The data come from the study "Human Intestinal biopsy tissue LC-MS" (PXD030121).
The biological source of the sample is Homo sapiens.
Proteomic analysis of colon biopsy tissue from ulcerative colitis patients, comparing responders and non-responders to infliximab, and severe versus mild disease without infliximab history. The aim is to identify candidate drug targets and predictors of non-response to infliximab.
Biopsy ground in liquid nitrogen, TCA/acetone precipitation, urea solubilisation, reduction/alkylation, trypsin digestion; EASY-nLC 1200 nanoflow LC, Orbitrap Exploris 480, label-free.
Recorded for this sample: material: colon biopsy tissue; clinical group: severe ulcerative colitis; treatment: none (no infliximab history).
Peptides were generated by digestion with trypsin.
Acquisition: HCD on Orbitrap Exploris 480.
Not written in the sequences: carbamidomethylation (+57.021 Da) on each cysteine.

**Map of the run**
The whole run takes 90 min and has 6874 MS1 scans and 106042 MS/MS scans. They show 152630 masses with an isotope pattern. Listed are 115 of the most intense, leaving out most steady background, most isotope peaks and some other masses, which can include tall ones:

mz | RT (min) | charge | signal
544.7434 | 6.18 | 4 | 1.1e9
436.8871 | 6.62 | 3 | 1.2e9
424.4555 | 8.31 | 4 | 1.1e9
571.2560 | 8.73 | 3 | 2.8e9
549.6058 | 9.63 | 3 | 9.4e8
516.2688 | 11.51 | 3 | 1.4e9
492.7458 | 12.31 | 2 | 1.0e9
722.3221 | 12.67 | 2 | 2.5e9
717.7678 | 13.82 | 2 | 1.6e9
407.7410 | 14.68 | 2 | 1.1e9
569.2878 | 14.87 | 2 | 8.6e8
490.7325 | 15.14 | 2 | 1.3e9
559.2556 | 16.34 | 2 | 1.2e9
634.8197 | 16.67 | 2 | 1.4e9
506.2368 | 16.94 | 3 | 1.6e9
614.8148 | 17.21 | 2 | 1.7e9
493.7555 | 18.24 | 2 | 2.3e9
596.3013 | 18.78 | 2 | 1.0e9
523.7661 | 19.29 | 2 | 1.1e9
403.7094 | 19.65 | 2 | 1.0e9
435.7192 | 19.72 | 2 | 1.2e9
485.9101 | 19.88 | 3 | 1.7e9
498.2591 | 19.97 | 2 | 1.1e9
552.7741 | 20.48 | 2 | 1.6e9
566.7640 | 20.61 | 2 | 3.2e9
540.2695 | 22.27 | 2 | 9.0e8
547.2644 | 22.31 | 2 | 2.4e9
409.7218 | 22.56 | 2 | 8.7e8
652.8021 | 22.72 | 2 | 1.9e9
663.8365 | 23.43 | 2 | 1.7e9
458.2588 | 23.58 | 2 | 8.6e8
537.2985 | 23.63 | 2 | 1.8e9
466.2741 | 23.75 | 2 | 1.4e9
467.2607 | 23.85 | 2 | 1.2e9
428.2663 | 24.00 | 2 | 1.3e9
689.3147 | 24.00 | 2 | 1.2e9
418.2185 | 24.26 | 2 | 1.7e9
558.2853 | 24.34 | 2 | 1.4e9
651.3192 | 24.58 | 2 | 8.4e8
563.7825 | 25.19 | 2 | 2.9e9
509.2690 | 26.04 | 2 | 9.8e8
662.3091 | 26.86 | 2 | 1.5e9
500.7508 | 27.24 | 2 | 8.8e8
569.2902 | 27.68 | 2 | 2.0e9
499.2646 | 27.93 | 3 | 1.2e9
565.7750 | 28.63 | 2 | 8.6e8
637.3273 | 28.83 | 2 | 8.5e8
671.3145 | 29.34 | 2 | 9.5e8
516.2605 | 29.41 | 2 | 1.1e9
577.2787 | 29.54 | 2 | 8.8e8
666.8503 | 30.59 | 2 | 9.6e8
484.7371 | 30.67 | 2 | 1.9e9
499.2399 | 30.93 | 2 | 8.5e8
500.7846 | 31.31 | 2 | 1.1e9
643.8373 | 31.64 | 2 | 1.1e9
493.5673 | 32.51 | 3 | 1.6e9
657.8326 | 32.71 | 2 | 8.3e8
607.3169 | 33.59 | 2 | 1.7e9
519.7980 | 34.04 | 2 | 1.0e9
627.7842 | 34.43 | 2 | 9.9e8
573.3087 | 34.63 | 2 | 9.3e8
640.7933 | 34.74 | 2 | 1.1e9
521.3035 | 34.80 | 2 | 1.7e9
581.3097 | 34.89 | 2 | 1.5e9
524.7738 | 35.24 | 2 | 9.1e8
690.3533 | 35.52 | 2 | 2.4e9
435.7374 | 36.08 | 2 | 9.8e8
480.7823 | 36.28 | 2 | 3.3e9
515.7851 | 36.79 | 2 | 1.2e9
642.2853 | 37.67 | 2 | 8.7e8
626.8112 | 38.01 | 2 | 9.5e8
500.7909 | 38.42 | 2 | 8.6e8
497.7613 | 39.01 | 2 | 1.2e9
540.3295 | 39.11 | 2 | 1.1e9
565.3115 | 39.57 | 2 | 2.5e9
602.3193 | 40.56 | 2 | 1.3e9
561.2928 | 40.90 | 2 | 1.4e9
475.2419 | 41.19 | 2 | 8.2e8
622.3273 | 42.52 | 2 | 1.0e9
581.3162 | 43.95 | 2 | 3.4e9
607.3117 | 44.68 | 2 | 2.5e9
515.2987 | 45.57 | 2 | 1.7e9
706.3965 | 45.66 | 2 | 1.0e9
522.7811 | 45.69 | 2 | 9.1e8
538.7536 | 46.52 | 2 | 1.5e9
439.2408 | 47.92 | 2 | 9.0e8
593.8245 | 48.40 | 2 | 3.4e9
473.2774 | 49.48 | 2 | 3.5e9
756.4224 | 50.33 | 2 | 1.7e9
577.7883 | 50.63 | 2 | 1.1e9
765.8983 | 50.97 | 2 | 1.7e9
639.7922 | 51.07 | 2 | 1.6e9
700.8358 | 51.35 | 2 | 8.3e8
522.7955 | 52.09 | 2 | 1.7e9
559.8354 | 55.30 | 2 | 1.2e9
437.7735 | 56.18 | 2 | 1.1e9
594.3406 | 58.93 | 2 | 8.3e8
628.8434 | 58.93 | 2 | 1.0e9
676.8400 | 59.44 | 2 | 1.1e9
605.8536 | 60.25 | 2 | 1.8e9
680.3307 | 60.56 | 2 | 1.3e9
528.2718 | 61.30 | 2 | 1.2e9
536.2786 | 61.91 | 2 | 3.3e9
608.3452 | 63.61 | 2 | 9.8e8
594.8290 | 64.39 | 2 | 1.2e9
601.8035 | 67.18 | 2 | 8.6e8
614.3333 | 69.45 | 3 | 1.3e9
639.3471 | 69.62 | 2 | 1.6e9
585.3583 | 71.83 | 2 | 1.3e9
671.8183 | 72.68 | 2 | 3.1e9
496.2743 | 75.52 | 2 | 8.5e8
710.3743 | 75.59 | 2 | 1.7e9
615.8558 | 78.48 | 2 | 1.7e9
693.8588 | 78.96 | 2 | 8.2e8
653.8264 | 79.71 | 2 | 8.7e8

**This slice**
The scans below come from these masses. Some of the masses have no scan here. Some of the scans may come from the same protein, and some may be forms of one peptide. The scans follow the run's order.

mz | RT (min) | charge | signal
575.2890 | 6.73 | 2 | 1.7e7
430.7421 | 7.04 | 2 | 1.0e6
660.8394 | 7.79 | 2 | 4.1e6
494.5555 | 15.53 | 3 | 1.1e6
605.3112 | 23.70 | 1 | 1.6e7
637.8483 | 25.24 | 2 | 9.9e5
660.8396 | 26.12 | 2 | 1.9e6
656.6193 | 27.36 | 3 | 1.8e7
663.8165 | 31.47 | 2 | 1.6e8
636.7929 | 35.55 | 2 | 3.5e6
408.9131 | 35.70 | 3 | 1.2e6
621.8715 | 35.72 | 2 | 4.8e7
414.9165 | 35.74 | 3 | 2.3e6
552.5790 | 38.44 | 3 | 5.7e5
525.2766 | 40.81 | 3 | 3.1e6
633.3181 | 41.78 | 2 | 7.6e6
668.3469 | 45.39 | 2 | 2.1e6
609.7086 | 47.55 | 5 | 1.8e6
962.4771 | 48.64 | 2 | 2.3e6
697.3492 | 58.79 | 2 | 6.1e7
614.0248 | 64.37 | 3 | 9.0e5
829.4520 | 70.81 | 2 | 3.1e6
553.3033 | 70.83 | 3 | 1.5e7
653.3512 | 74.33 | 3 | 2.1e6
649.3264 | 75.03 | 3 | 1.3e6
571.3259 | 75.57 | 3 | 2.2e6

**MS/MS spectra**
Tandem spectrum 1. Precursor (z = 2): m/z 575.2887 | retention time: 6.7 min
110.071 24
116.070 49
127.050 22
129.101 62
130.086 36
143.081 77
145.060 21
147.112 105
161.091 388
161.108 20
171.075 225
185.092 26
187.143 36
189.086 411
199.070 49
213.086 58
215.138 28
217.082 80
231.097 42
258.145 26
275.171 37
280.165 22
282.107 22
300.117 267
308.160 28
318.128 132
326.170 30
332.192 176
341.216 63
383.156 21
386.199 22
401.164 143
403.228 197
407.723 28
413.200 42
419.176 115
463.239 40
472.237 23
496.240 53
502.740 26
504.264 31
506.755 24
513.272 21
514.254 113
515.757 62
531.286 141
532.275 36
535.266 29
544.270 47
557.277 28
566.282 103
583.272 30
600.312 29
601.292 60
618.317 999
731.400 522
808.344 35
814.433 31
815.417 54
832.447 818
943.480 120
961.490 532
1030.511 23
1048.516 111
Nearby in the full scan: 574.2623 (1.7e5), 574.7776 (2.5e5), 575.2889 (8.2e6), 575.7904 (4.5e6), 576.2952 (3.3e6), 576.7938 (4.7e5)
First choice: TSETLSQAGQK, confident
Peak labels: 618.317 y6, 832.447 y8, 961.490 y9, 731.400 y7, 189.086 b2, 161.091 a2, 300.117 b3-H2O, 171.075 b2-H2O, 403.228 y4, 332.192 y3, 401.164 b4-H2O, 531.286 y5, 318.128 b3, 943.480 y9-H2O, 419.176 b4, 1048.516 y10, 147.112 y1, 566.282 parent-H2O++, 217.082 internal SE, 515.757 y10-H2O++, 129.101 y1-H2O, 601.292 y6-NH3, 213.086 internal ET-H2O, 815.417 y8-NH3, 199.070 internal SE-H2O, 231.097 internal ET, 275.171 y2, 130.086 y1-NH3, 187.143 internal TL-CO, 814.433 y8-H2O, 600.312 y6-H2O, 407.723 y8-H2O++, 215.138 internal TL, 258.145 y2-NH3, 1030.511 y10-H2O, 386.199 y4-NH3

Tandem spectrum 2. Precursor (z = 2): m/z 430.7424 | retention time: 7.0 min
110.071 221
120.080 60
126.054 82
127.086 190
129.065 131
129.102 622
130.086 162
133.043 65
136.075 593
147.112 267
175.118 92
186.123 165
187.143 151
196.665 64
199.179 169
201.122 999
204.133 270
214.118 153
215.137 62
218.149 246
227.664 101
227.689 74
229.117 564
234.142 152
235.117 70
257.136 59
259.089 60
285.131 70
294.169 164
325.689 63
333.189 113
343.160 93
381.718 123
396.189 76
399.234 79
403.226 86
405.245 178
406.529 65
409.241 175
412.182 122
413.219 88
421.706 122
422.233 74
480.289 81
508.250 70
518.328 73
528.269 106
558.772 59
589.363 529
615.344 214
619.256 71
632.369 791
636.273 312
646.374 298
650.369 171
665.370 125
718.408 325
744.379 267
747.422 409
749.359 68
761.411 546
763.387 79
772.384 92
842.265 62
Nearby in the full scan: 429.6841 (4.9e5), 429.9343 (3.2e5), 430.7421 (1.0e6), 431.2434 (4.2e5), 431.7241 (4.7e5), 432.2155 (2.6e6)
First choice: VENLK(carb)SK, fairly confident
Peak labels: 201.122 a2, 632.369 y5, 129.102 y1-H2O, 229.117 b2, 761.411 y6, 147.112 y1, 744.379 y6-NH3, 615.344 y5-NH3, 405.245 y3, 130.086 y1-NH3, 234.142 y2, 343.160 b3, 399.234 internal NLK(carb), 422.233 parent-NH3++, 518.328 y4

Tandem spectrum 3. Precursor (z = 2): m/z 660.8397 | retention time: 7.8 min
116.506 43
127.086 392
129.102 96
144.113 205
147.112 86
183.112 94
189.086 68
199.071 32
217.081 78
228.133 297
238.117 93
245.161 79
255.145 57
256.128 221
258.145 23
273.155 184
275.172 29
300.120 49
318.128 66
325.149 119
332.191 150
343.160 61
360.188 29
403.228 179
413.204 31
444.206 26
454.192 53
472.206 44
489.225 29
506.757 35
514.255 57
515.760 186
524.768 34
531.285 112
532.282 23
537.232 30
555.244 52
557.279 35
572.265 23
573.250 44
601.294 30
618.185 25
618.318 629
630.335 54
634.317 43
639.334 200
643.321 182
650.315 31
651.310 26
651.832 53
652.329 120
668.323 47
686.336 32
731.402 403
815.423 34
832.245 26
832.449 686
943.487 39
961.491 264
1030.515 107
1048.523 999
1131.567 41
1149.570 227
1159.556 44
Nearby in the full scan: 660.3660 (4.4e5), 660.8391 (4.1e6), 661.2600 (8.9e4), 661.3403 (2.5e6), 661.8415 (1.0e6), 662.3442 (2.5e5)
Relative to scan 1, this peptide measures about 171.10 Da heavier. Recurring here: scan 1's y3, y4, y5, y6, y7, y8, y9 and y10. Shifted by that mass: that scan's b2 to 360.188 (b3 here), b3 to 489.225 (b4 here).
First choice: K(carb)TSETLSQAGQK, fairly confident
Peak labels: 1048.523 y10, 832.449 y8, 618.318 y6, 731.402 y7, 961.491 y9, 1149.570 y11, 256.128 b2-NH3, 144.113 a1, 515.760 y10-H2O++, 273.155 b2, 403.228 y4, 332.191 y3, 652.329 parent-NH3++, 531.285 y5, 1030.515 y10-H2O, 129.102 y1-H2O, 147.112 y1, 245.161 a2, 217.081 internal SE, 189.086 internal TS, 318.128 internal TSE, 343.160 b3-NH3, 514.255 y5-NH3, 255.145 b2-H2O, 651.832 parent-H2O++, 300.120 internal TSE-H2O, 573.250 b5-NH3, 472.206 b4-NH3, 1131.567 y11-H2O, 943.487 y9-H2O, 815.423 y8-NH3, 524.768 y10++, 199.071 internal SE-H2O, 686.336 b6-NH3, 601.294 y6-NH3, 275.172 y2, 360.188 b3, 489.225 b4, 572.265 b5-H2O, 258.145 y2-NH3

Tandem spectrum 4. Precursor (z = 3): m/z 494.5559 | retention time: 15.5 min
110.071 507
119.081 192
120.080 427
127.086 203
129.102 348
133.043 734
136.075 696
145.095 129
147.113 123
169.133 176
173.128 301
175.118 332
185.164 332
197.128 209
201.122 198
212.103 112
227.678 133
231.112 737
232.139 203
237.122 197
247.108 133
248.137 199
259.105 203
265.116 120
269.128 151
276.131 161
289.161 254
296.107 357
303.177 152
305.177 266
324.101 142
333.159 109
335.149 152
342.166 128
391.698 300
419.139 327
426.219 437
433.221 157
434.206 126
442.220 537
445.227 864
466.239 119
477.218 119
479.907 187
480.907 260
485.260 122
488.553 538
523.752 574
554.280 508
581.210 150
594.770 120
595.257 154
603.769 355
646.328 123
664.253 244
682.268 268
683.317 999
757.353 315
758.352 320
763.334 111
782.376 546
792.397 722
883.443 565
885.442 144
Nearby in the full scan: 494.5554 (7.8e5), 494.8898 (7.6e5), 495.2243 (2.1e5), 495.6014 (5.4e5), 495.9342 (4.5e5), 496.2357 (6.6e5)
First choice: QFCYTVEQHNR, confident
Peak labels: 683.317 y5, 133.043 Imm-C(cam), 136.075 Imm-Y, 523.752 y8++, 883.443 y7, 782.376 y6, 488.553 parent-H2O+++, 442.220 y7++, 554.280 y4, 110.071 Imm-H, 426.219 y3, 120.080 Imm-F, 296.107 internal CY-CO, 603.769 y9++, 175.118 y1, 419.139 b3-NH3, 173.128 internal TV-CO, 391.698 y6++, 682.268 b5-H2O, 289.161 y2, 259.105 b2-NH3, 248.137 a2, 201.122 internal TV, 237.122 internal YT-CO, 276.131 b2, 433.221 y7-H2O++, 595.257 y9-NH3++, 269.128 y4-NH3++, 581.210 b4-H2O, 324.101 internal CY, 247.108 internal YT-H2O, 342.166 y5++, 265.116 internal YT, 594.770 y9-H2O++, 333.159 y5-H2O++

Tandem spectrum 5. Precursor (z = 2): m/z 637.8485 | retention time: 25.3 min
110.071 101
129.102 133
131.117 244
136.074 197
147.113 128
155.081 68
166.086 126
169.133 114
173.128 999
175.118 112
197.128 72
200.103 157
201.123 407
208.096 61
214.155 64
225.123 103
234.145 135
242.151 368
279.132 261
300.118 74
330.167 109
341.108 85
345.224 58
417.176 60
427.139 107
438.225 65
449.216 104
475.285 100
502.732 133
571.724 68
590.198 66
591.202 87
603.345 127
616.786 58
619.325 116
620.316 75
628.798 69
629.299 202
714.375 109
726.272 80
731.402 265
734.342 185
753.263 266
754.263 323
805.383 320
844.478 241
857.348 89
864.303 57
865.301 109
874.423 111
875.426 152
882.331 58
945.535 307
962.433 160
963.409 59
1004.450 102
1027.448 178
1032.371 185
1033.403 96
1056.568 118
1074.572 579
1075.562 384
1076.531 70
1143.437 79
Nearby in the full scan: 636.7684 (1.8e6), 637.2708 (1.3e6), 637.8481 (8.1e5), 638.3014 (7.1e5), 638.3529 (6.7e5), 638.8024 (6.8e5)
First choice: TVETLQQQLSK, confident
Peak labels: 173.128 a2, 1074.572 y9, 201.123 b2, 945.535 y8, 731.402 y6, 844.478 y7, 234.145 y2, 129.102 y1-H2O, 147.113 y1, 603.345 y5, 1056.568 y9-H2O, 330.167 b3, 714.375 y6-NH3, 475.285 y4

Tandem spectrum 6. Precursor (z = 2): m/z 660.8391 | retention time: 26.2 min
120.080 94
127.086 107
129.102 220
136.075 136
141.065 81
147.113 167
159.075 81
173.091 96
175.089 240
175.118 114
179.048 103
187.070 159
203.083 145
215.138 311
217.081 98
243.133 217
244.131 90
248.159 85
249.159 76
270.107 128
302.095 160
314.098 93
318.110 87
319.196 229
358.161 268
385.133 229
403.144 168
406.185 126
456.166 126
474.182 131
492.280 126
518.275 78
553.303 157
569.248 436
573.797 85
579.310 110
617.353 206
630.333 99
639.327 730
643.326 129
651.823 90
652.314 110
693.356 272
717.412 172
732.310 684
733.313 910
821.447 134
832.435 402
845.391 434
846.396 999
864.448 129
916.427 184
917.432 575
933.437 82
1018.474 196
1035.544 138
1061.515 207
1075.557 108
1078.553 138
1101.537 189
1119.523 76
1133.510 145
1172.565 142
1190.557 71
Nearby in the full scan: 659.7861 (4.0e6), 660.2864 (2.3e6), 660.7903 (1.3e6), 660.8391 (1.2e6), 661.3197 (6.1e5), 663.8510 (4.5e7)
First choice: LEDVK(carb)NSPTFK, fairly confident
Peak labels: 215.138 a2, 693.356 y6, 358.161 b3, 129.102 y1-H2O, 243.133 b2, 1061.515 y9-NH3, 147.113 y1, 1078.553 y9, 864.448 y7, 492.280 y4, 579.310 y5, 120.080 Imm-F, 1190.557 y10-NH3

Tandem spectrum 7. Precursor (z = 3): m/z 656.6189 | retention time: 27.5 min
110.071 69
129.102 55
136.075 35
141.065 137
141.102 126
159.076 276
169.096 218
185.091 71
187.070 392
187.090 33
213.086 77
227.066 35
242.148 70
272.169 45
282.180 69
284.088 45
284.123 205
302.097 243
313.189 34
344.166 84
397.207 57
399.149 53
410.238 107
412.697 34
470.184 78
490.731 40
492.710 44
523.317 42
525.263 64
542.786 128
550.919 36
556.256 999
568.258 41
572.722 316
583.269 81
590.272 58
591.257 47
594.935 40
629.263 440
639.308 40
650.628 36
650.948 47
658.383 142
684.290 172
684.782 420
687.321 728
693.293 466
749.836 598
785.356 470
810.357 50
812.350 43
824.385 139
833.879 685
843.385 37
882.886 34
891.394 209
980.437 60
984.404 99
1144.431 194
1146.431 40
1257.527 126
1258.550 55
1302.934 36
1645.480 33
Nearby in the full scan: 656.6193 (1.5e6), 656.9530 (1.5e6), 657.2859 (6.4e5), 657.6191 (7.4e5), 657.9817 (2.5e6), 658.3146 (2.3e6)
First choice: GEDPALQICCHPGCTPR, confident
Peak labels: 556.256 y14+++, 687.321 y6, 833.879 y14++, 749.836 y12++, 785.356 y13++, 693.293 y11++, 629.263 y10++, 684.782 y11-NH3++, 187.070 b2, 572.722 y9++, 159.076 a2, 302.097 b3, 169.096 internal PA, 891.394 y15++, 284.123 internal DPA, 1144.431 y9, 684.290 y11-H2O++, 824.385 y7, 1257.527 y10, 141.102 internal PA-CO, 410.238 internal PALQ, 984.404 y8, 344.166 y6++, 583.269 b6, 470.184 b5, 213.086 internal DP, 185.091 internal DP-CO, 242.148 internal LQ, 110.071 Imm-H, 282.180 internal PAL, 590.272 y5, 397.207 internal DPAL, 399.149 b4, 650.948 parent-NH3+++, 272.169 y2, 284.088 b3-H2O, 492.710 y8++, 882.886 y15-NH3++, 412.697 y7++

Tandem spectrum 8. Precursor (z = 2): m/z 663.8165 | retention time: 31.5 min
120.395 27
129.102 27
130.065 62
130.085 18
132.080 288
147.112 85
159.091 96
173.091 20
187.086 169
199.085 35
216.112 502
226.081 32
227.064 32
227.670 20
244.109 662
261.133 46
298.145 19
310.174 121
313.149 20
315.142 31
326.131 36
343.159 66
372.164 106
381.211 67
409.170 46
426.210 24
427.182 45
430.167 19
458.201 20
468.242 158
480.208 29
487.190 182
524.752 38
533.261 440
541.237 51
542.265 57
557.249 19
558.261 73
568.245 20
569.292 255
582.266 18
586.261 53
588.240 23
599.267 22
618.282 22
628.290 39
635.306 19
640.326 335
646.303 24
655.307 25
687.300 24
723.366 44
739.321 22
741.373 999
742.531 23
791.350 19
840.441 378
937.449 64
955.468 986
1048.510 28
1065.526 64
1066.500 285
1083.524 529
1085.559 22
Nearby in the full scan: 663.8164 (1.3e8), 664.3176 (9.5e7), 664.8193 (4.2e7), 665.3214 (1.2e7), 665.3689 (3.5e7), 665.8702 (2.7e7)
First choice: GWQDVTATSAYK, confident
Peak labels: 741.373 y7, 955.468 y9, 244.109 b2, 1083.524 y10, 216.112 a2, 533.261 y10-H2O++, 840.441 y8, 640.326 y6, 1066.500 y10-NH3, 569.292 y5, 487.190 b4, 468.242 y4, 310.174 y2, 372.164 b3, 159.091 Imm-W, 147.112 y1, 558.261 a5, 381.211 y3, 343.159 internal QDV, 937.449 y9-H2O, 542.265 y10++, 586.261 b5, 723.366 y7-H2O, 315.142 internal WQ, 129.102 y1-H2O, 655.307 parent-NH3++, 687.300 b6, 173.091 internal TA, 568.245 b5-H2O, 430.167 internal WQD, 635.306 y11++, 130.085 y1-NH3

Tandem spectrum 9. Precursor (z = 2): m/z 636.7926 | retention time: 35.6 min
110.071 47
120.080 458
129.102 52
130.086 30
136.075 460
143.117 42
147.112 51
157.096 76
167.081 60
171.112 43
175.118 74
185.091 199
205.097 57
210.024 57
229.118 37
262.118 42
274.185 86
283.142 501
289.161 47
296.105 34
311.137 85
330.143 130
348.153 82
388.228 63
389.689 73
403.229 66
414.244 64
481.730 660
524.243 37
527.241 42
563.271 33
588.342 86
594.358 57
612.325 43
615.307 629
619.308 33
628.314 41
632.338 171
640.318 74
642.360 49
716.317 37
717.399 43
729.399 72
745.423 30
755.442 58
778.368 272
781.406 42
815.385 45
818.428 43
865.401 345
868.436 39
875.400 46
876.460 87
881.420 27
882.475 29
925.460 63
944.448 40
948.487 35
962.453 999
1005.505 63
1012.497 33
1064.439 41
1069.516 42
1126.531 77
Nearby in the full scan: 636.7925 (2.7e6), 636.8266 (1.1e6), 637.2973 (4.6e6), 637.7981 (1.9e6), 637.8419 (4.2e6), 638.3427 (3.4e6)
First choice: FYPSYPDEVR, confident
Peak labels: 962.453 y8, 481.730 y8++, 615.307 y5, 283.142 a2, 136.075 Imm-Y, 120.080 Imm-F, 865.401 y7, 778.368 y6, 185.091 internal PS, 330.143 internal YPS-H2O, 274.185 y2, 311.137 b2, 348.153 internal YPS, 157.096 internal PS-CO, 175.118 y1, 389.689 y6++, 403.229 y3, 167.081 internal PS-H2O, 944.448 y8-H2O, 229.118 internal EV

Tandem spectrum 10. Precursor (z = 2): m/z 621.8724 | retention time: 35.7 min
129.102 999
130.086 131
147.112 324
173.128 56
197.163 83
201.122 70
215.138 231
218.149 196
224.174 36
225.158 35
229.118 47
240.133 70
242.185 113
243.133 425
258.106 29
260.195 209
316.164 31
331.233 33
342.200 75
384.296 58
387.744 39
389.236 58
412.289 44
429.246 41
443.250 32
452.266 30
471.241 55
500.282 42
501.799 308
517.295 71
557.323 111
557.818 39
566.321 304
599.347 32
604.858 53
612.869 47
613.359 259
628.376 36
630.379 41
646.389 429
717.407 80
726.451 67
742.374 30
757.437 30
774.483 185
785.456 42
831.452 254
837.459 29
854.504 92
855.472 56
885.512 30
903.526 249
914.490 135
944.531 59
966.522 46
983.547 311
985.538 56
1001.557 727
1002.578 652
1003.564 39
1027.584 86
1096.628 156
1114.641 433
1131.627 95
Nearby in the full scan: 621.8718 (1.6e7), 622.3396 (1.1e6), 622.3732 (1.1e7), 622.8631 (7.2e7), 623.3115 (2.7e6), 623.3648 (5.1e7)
First choice: KLGINSLQELK, confident
Peak labels: 129.102 y1-H2O, 1001.557 y9, 1114.641 y10, 147.112 y1, 983.547 b9, 613.359 b6, 831.452 y7, 260.195 y2, 1096.628 b10, 130.086 y1-NH3, 242.185 b2, 854.504 b8, 717.407 y6, 517.295 y4, 726.451 b7, 944.531 y8, 384.296 a4, 389.236 y3, 612.869 parent-H2O++, 966.522 b9-NH3, 412.289 b4, 630.379 y5, 557.818 y10++, 224.174 b2-H2O, 225.158 b2-NH3
Further peaks fit a co-eluting peptide: IEVEKPFAIAK, 2+, precursor 622.86. Ions: 218.149 y2, 243.133 b2, 331.233 y3, 342.200 b3, 471.241 b4, 646.389 y6, 774.483 y7, 903.526 y8, 914.490 b8, 1131.627 y10

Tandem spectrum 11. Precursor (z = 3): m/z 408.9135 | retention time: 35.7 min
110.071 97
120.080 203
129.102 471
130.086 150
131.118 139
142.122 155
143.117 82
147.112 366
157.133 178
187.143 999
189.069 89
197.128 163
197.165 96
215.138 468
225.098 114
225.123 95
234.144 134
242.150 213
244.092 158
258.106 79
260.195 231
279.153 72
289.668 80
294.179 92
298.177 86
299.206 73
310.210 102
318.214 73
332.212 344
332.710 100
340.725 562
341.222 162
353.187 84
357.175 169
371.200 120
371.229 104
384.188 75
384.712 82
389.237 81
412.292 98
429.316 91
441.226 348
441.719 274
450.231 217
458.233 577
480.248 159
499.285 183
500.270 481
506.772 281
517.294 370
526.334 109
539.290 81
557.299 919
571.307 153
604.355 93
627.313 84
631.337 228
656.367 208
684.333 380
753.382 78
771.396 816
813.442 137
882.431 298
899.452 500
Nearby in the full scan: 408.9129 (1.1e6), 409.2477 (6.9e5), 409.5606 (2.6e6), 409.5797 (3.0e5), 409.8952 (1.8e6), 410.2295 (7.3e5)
Against scan 10, this peptide measures about 18.01 Da lighter. The peaks in common include that scan's b4, y1, y2, y3 and y4. Shifted by that mass: that scan's y7 to 813.442.
First choice: KLGINS(-h2o)LQELK, fairly confident
Peak labels: 500.270 y4-NH3, 129.102 y1-H2O, 517.294 y4, 147.112 y1, 260.195 y2, 499.285 y4-H2O, 130.086 y1-NH3, 813.442 y7, 526.334 b5, 371.229 y3-H2O, 412.292 b4, 298.177 b6++, 389.237 y3, 289.668 b6-NH3++, 299.206 b3

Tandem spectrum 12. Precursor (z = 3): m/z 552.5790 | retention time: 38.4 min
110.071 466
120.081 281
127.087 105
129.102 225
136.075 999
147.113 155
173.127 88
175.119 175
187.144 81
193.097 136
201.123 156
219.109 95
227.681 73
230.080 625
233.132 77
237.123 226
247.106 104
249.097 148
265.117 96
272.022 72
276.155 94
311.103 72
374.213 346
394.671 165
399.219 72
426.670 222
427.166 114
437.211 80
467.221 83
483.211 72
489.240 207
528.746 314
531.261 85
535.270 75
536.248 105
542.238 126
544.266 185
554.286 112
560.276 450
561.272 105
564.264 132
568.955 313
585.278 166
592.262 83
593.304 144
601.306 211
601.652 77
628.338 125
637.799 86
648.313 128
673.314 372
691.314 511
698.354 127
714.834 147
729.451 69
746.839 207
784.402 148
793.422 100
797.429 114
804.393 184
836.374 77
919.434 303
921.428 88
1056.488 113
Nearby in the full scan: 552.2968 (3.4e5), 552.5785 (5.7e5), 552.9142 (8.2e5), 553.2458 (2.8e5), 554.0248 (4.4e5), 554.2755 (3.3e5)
First choice: YM(ox)AFAHDLMADAQR, confident
Peak labels: 136.075 Imm-Y, 691.314 y6, 110.071 Imm-H, 560.276 y5, 673.314 y12++, 374.213 y3, 528.746 y9++, 919.434 y8, 120.081 Imm-F, 426.670 b7++, 746.839 y13++, 489.240 y4, 804.393 y7, 175.119 y1, 714.834 y13-CH4SO++, 564.264 y10++, 1056.488 y9, 536.248 b5-CH4SO, 247.106 b2-CH4SO, 637.799 y11++, 437.211 internal AHDL, 483.211 b8++, 311.103 b2

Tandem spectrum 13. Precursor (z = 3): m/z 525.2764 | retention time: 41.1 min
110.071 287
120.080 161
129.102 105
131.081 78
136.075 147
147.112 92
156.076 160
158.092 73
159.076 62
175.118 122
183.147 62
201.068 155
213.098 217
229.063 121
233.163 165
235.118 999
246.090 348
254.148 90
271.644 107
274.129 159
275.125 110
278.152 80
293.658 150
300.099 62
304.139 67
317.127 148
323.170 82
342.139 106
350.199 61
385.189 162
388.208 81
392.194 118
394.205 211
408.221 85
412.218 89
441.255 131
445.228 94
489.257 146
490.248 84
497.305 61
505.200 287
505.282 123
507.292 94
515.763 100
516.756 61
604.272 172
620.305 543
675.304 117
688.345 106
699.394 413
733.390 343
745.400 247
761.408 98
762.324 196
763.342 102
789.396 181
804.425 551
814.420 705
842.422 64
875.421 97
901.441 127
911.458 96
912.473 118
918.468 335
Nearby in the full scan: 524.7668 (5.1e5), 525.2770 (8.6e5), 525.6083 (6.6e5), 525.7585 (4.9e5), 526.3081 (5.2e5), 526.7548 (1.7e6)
First choice: HHITPLLSAVYEGH, confident
Peak labels: 699.394 b6, 110.071 Imm-H, 505.200 y4, 213.098 y2, 604.272 y5, 156.076 y1, 293.658 b5++, 136.075 Imm-Y, 489.257 b4, 441.255 b8-H2O++, 675.304 y6, 275.125 b2, 342.139 y3, 875.421 y8, 388.208 b3, 350.199 b6++

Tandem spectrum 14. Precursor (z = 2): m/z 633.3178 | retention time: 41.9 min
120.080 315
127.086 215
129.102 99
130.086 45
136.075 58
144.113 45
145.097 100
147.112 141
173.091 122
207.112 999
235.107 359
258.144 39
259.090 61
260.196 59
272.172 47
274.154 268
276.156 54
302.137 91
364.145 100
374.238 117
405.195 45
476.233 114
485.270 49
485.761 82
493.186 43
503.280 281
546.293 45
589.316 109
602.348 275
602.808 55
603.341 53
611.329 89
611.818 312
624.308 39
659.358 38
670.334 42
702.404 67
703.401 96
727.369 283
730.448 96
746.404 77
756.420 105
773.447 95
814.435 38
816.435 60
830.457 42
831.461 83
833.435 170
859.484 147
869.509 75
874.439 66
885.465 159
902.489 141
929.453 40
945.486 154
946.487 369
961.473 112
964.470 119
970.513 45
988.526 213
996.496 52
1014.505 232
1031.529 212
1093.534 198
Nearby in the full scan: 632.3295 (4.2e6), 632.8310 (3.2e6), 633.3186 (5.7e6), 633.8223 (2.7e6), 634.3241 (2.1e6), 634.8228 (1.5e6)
First choice: SFEEK(carb)VENLK, fairly confident
Peak labels: 207.112 a2, 235.107 b2, 120.080 Imm-F, 503.280 y4, 602.348 y5, 1014.505 y8-NH3, 1031.529 y8, 885.465 y7-NH3, 902.489 y7, 147.112 y1, 374.238 y3, 756.420 y6-NH3, 364.145 b3, 129.102 y1-H2O, 773.447 y6, 259.090 internal EE, 260.196 y2, 485.270 y4-H2O, 130.086 y1-NH3, 493.186 b4, 624.308 parent-H2O++

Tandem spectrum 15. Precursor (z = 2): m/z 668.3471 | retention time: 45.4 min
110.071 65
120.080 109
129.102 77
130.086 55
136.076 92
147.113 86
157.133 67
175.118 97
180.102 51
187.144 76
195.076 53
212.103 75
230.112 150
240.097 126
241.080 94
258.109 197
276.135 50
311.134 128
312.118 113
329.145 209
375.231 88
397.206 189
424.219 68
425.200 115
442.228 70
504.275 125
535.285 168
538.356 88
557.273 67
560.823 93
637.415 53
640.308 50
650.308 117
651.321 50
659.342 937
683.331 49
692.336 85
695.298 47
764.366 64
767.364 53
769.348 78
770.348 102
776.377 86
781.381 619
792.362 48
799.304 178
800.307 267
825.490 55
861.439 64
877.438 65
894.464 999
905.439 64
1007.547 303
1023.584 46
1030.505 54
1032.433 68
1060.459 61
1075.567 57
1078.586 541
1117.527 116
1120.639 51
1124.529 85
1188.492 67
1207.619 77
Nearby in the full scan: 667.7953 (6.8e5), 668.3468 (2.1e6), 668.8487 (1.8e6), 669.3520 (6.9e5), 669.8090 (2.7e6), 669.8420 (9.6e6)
First choice: QEAILNYESLR, confident
Peak labels: 894.464 y7, 659.342 parent-H2O++, 781.381 y6, 1078.586 y9, 1007.547 y8, 329.145 b3, 258.109 b2, 230.112 a2, 311.134 b3-H2O, 240.097 b2-H2O, 504.275 y4, 650.308 y5-NH3, 425.200 b4-NH3, 312.118 b3-NH3, 175.118 y1, 241.080 b2-NH3, 136.076 Imm-Y, 375.231 y3, 1207.619 y10, 442.228 b4, 424.219 b4-H2O, 877.438 y7-NH3

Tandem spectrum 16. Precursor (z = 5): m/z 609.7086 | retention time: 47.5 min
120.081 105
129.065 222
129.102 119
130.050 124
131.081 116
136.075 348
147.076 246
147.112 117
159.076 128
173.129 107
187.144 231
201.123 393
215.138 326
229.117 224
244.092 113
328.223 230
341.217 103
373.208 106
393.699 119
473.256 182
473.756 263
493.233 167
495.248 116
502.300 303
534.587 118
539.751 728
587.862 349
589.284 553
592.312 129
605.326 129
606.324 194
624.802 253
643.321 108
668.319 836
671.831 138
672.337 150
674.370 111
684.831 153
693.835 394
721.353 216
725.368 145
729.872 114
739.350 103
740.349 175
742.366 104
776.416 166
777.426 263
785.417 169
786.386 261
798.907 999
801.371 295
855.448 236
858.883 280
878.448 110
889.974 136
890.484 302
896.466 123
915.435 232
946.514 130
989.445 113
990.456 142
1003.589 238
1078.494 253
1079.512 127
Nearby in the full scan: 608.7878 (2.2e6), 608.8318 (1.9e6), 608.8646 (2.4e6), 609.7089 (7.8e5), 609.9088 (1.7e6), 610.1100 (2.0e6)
First choice: GADINAP(ox)DKHHITPLLSAVYEGHVSCVK, leaning
Peak labels: 798.907 b15++, 668.319 y12++, 539.751 y9++, 589.284 y10++, 693.835 b13++, 201.123 internal LS, 136.075 Imm-Y, 215.138 internal IT, 786.386 y7, 624.802 y11++, 1078.494 y9, 855.448 b16++, 915.435 y8, 187.144 internal IT-CO, 229.117 internal DI, 129.065 b2, 684.831 b13-H2O++, 592.312 y5, 159.076 internal SA, 129.102 y1-H2O, 393.699 y7++, 147.112 y1, 131.081 internal SA-CO, 495.248 b14+++, 244.092 b3, 643.321 b12++, 173.129 internal LS-CO, 742.366 b14++

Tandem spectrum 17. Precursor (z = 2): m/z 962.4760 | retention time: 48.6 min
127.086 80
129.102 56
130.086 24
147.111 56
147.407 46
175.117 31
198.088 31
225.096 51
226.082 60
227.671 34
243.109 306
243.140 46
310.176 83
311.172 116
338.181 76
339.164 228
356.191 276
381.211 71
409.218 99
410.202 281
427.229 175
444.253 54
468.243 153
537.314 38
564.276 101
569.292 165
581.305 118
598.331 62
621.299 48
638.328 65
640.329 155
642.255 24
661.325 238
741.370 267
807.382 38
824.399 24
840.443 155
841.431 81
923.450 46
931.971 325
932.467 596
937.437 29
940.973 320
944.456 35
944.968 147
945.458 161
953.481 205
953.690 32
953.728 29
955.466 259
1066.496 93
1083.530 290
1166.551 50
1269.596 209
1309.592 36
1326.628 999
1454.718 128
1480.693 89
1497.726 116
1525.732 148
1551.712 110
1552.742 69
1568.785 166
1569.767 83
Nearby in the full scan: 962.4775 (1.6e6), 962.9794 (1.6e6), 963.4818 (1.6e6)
Against scan 8, the neutral mass is about 597.32 Da heavier. Recurring here: that scan's y3, y4, y5, y6, y7, y8, y9 and y10. Moved by the same mass: scan 8's b2 to 841.431 (b7 here).
First choice: QNIAK(carb)GWQDVTATSAYK, fairly confident
Peak labels: 1326.628 y12, 243.109 b2, 1083.530 y10, 410.202 b4-NH3, 356.191 b3, 741.370 y7, 955.466 y9, 339.164 b3-NH3, 1269.596 y11, 953.481 parent-H2O++, 427.229 b4, 1568.785 y14, 569.292 y5, 640.329 y6, 840.443 y8, 468.243 y4, 1525.732 b14-H2O, 581.305 b5-NH3, 1497.726 y13, 409.218 b4-H2O, 1066.496 b9-H2O, 1480.693 y13-NH3, 310.176 y2, 841.431 b7, 338.181 b3-H2O, 381.211 y3, 638.328 b6-NH3, 598.331 b5, 226.082 b2-NH3, 129.102 y1-H2O, 147.111 y1, 225.096 b2-H2O, 1166.551 b10-NH3, 1309.592 y12-NH3, 824.399 b7-NH3, 130.086 y1-NH3

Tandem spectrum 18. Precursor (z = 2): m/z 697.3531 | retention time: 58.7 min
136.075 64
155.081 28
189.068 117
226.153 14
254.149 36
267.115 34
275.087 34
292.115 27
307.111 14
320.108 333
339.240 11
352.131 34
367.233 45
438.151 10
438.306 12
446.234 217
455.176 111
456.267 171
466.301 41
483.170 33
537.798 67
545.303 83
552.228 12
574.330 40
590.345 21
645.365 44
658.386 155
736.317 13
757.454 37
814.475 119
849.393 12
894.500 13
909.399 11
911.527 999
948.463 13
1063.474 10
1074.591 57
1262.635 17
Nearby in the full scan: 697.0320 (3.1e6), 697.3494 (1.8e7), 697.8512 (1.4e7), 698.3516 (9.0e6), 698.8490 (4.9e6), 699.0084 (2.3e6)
First choice: MGMYPGVLVPSSR, fairly confident
Peak labels: 911.527 y9, 320.108 b3, 446.234 y4, 456.267 y9++, 658.386 y6, 814.475 y8, 189.068 b2, 455.176 a4, 545.303 y5, 537.798 y10++, 136.075 Imm-Y, 1074.591 y10, 367.233 internal PGVL, 466.301 internal PGVLV, 757.454 y7, 254.149 internal PGV, 352.131 internal GMY, 483.170 b4, 155.081 internal PG, 292.115 a3, 894.500 y9-NH3, 948.463 b9, 736.317 b7, 849.393 b8

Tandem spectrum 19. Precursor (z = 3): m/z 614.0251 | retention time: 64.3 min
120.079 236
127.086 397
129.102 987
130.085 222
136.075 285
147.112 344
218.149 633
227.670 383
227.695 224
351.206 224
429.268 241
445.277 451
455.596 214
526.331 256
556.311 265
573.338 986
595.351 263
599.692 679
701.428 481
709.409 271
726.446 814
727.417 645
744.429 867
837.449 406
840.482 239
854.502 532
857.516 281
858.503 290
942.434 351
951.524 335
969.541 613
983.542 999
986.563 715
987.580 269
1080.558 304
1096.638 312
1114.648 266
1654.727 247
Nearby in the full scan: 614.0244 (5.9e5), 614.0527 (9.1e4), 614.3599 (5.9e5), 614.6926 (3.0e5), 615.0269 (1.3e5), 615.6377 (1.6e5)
Compared with scan 10, the neutral mass is about 597.32 Da heavier. Shared peaks include that scan's b7, b8, b9, b10 and y1. Moved by the same mass: scan 10's y2 to 857.516 (y7 here), y3 to 986.563 (y8 here).
First choice: KLGINSLQELK(carb)QNIAK, fairly confident
Peak labels: 983.542 b9, 129.102 y1-H2O, 573.338 y5, 744.429 y6, 726.446 b7, 986.563 y8, 727.417 y6-NH3, 218.149 y2, 969.541 y8-NH3, 854.502 b8, 445.277 y4, 147.112 y1, 1096.638 b10, 857.516 y7, 556.311 y5-NH3, 595.351 b6-H2O, 526.331 b5, 429.268 y7++, 840.482 y7-NH3, 130.085 y1-NH3

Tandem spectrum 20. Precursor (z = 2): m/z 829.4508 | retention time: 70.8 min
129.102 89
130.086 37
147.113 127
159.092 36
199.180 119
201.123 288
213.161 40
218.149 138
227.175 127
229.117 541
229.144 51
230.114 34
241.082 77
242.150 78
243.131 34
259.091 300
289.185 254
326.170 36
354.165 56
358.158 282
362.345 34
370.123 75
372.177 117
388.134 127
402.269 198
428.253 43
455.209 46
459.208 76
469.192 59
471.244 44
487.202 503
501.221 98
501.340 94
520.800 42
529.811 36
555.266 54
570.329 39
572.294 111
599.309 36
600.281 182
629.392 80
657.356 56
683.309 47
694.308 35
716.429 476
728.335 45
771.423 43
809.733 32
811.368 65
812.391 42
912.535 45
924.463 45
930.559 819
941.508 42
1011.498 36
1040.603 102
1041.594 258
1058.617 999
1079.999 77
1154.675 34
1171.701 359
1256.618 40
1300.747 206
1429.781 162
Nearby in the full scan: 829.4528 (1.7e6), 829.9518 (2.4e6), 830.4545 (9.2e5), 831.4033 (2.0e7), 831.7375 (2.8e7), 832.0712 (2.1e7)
First choice: VEEEIQTLSQVLAAK, confident
Peak labels: 1058.617 y10, 930.559 y9, 229.117 b2, 487.202 b4, 716.429 y7, 1171.701 y11, 259.091 internal EE, 201.123 a2, 358.158 b3, 1041.594 y10-NH3, 289.185 y3, 1300.747 y12, 402.269 y4, 600.281 b5, 1429.781 y13, 218.149 y2, 147.113 y1, 388.134 internal EEE, 372.177 internal EEI, 572.294 a5, 1040.603 y10-H2O, 501.340 y5, 129.102 y1-H2O, 629.392 y6, 242.150 internal IQ, 241.082 internal EE-H2O, 459.208 a4, 370.123 internal EEE-H2O, 469.192 b4-H2O, 354.165 internal EEI-H2O, 728.335 b6, 924.463 b8-H2O, 520.800 y10-H2O++, 1256.618 b11, 130.086 y1-NH3, 529.811 y10++, 1011.498 b9-H2O, 230.114 internal QT, 243.131 internal EI, 1154.675 y11-NH3

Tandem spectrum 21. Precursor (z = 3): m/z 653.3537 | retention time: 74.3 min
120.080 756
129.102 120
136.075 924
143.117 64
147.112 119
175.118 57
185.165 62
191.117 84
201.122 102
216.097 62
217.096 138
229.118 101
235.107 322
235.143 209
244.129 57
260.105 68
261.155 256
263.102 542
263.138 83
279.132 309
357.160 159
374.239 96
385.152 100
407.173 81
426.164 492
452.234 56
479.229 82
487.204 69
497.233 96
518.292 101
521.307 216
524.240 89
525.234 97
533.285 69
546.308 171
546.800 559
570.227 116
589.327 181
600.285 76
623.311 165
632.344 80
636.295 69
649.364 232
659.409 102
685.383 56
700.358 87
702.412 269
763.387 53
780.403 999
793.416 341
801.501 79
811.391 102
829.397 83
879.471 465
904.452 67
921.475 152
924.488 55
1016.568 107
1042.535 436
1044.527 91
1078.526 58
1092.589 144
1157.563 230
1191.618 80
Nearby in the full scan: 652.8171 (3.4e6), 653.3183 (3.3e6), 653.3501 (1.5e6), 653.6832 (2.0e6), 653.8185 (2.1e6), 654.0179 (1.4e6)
First choice: VEEEIQTLSQVLAAK(carb)EK, tentative
Peak labels: 702.412 y6, 1157.563 b10, 589.327 y5, 921.475 y16-NH3++, 129.102 y1-H2O, 147.112 y1, 1016.568 y9, 201.122 a2, 518.292 y4, 229.118 b2, 829.397 b7, 600.285 b5, 487.204 b4, 685.383 y6-NH3

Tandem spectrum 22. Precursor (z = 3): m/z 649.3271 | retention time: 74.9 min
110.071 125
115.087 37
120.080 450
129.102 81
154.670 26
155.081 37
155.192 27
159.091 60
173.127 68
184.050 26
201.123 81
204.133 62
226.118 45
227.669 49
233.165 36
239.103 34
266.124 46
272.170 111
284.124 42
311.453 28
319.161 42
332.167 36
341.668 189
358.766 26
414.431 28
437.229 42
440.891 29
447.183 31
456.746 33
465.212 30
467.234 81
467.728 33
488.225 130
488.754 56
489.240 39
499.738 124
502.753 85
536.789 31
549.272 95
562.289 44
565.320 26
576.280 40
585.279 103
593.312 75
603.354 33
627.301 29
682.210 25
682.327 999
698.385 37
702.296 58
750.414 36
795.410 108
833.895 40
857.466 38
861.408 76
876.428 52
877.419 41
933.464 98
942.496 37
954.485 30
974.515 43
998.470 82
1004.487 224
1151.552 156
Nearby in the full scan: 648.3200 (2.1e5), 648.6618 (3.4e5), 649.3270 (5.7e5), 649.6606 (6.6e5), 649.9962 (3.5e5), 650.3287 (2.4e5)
First choice: WHLGVGPEGAFLPPHQGF, confident
Peak labels: 682.327 y6, 120.080 Imm-F, 1004.487 b10, 341.668 y6++, 1151.552 b11, 488.225 y4, 110.071 Imm-H, 795.410 y7, 585.279 y5, 933.464 b9, 502.753 b10++, 467.234 b9++, 593.312 b5, 159.091 Imm-W, 876.428 b8, 266.124 internal HQ, 284.124 internal GPE, 437.229 b3, 576.280 b11++, 942.496 y8, 155.081 internal GP, 565.320 a5

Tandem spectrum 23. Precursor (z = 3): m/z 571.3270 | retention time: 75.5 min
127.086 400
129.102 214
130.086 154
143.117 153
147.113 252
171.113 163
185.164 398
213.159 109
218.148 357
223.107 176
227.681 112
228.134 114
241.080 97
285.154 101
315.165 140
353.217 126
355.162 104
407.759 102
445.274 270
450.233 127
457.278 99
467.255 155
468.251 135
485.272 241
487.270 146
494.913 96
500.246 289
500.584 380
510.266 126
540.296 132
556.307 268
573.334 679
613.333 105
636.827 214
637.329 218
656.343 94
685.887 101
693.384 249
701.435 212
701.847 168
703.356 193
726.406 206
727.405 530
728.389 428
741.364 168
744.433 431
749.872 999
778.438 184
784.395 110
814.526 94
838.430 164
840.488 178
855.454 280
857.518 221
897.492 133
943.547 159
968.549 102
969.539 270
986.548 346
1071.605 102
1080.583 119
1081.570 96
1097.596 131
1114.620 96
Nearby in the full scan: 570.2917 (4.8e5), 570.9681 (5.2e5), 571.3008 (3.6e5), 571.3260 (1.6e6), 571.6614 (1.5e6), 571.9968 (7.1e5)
Against scan 19, the neutral mass is about 128.09 Da lighter. Recurring here: scan 19's y1, y2, y4, y5, y6, y7 and y8. Shifted by that mass: scan 19's b8 to 726.406 (b7 here), b9 to 855.454 (b8 here), b10 to 968.549 (b9 here).
First choice: LGINSLQELK(carb)QNIAK, fairly confident
Peak labels: 573.334 y5, 727.405 y6-NH3, 744.433 y6, 218.148 y2, 986.548 y8, 855.454 b8, 969.539 y8-NH3, 445.274 y4, 556.307 y5-NH3, 147.113 y1, 485.272 b5, 857.518 y7, 129.102 y1-H2O, 726.406 b7, 840.488 y7-NH3, 838.430 b8-NH3, 171.113 b2, 467.255 b5-H2O, 130.086 y1-NH3, 143.117 a2, 315.165 internal INS, 468.251 b5-NH3, 1097.596 y9-NH3, 228.134 internal IN, 968.549 b9, 285.154 internal GIN, 457.278 a5, 1114.620 y9

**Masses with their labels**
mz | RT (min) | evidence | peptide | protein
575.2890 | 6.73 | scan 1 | TSETLSQAGQK | TPD52
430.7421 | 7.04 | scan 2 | VENLK(carb)SK | TPD52
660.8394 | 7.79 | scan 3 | K(carb)TSETLSQAGQK | TPD52
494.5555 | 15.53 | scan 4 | QFCYTVEQHNR | GCC2
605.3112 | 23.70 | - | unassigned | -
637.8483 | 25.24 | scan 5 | TVETLQQQLSK | GCC2
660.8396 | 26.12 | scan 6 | LEDVK(carb)NSPTFK | TPD52
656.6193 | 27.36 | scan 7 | GEDPALQICCHPGCTPR | ARSA
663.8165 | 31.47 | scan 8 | GWQDVTATSAYK | TPD52
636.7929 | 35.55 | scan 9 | FYPSYPDEVR | ARSA
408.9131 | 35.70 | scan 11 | KLGINS(-h2o)LQELK | TPD52
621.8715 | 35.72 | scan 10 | KLGINSLQELK | TPD52
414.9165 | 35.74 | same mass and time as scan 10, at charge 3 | KLGINSLQELK | TPD52
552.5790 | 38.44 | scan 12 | YM(ox)AFAHDLMADAQR | ARSA
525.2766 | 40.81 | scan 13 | HHITPLLSAVYEGH | MTPN
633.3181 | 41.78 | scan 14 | SFEEK(carb)VENLK | TPD52
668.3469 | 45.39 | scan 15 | QEAILNYESLR | GCC2
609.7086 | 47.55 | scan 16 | GADINAP(ox)DKHHITPLLSAVYEGHVSCVK (uncertain) | MTPN, if the peptide is right
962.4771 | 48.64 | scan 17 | QNIAK(carb)GWQDVTATSAYK | TPD52
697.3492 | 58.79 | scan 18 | MGMYPGVLVPSSR | ARSA
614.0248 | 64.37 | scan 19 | KLGINSLQELK(carb)QNIAK | TPD52
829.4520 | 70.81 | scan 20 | VEEEIQTLSQVLAAK | TPD52
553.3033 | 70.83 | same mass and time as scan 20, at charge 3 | VEEEIQTLSQVLAAK | TPD52
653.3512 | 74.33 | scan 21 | VEEEIQTLSQVLAAK(carb)EK (only a guess) | TPD52, if the peptide is right
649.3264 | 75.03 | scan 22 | WHLGVGPEGAFLPPHQGF | ARSA
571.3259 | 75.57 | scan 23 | LGINSLQELK(carb)QNIAK | TPD52

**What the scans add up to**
- Scans 1, 2, 3, 6, 8, 10, 11, 14, 17, 19, 20 and 23: 11 peptides of Tumor protein D52 (TPD52, P55327). These scans cover residues 86-100, 110-149 and 165-187 of its 224 residues. Scan 21 may belong here too.
- Scans 4, 5 and 15: 3 peptides of GRIP and coiled-coil domain-containing protein 2 (GCC2, Q8IWJ2). These scans cover residues 414-424, 474-484 and 1457-1467 of its 1684 residues.
- Scans 7, 9, 12, 18 and 22: 5 peptides of Arylsulfatase A (ARSA, P15289). These scans cover residues 85-97, 124-141, 201-214, 375-384 and 480-496 of its 507 residues.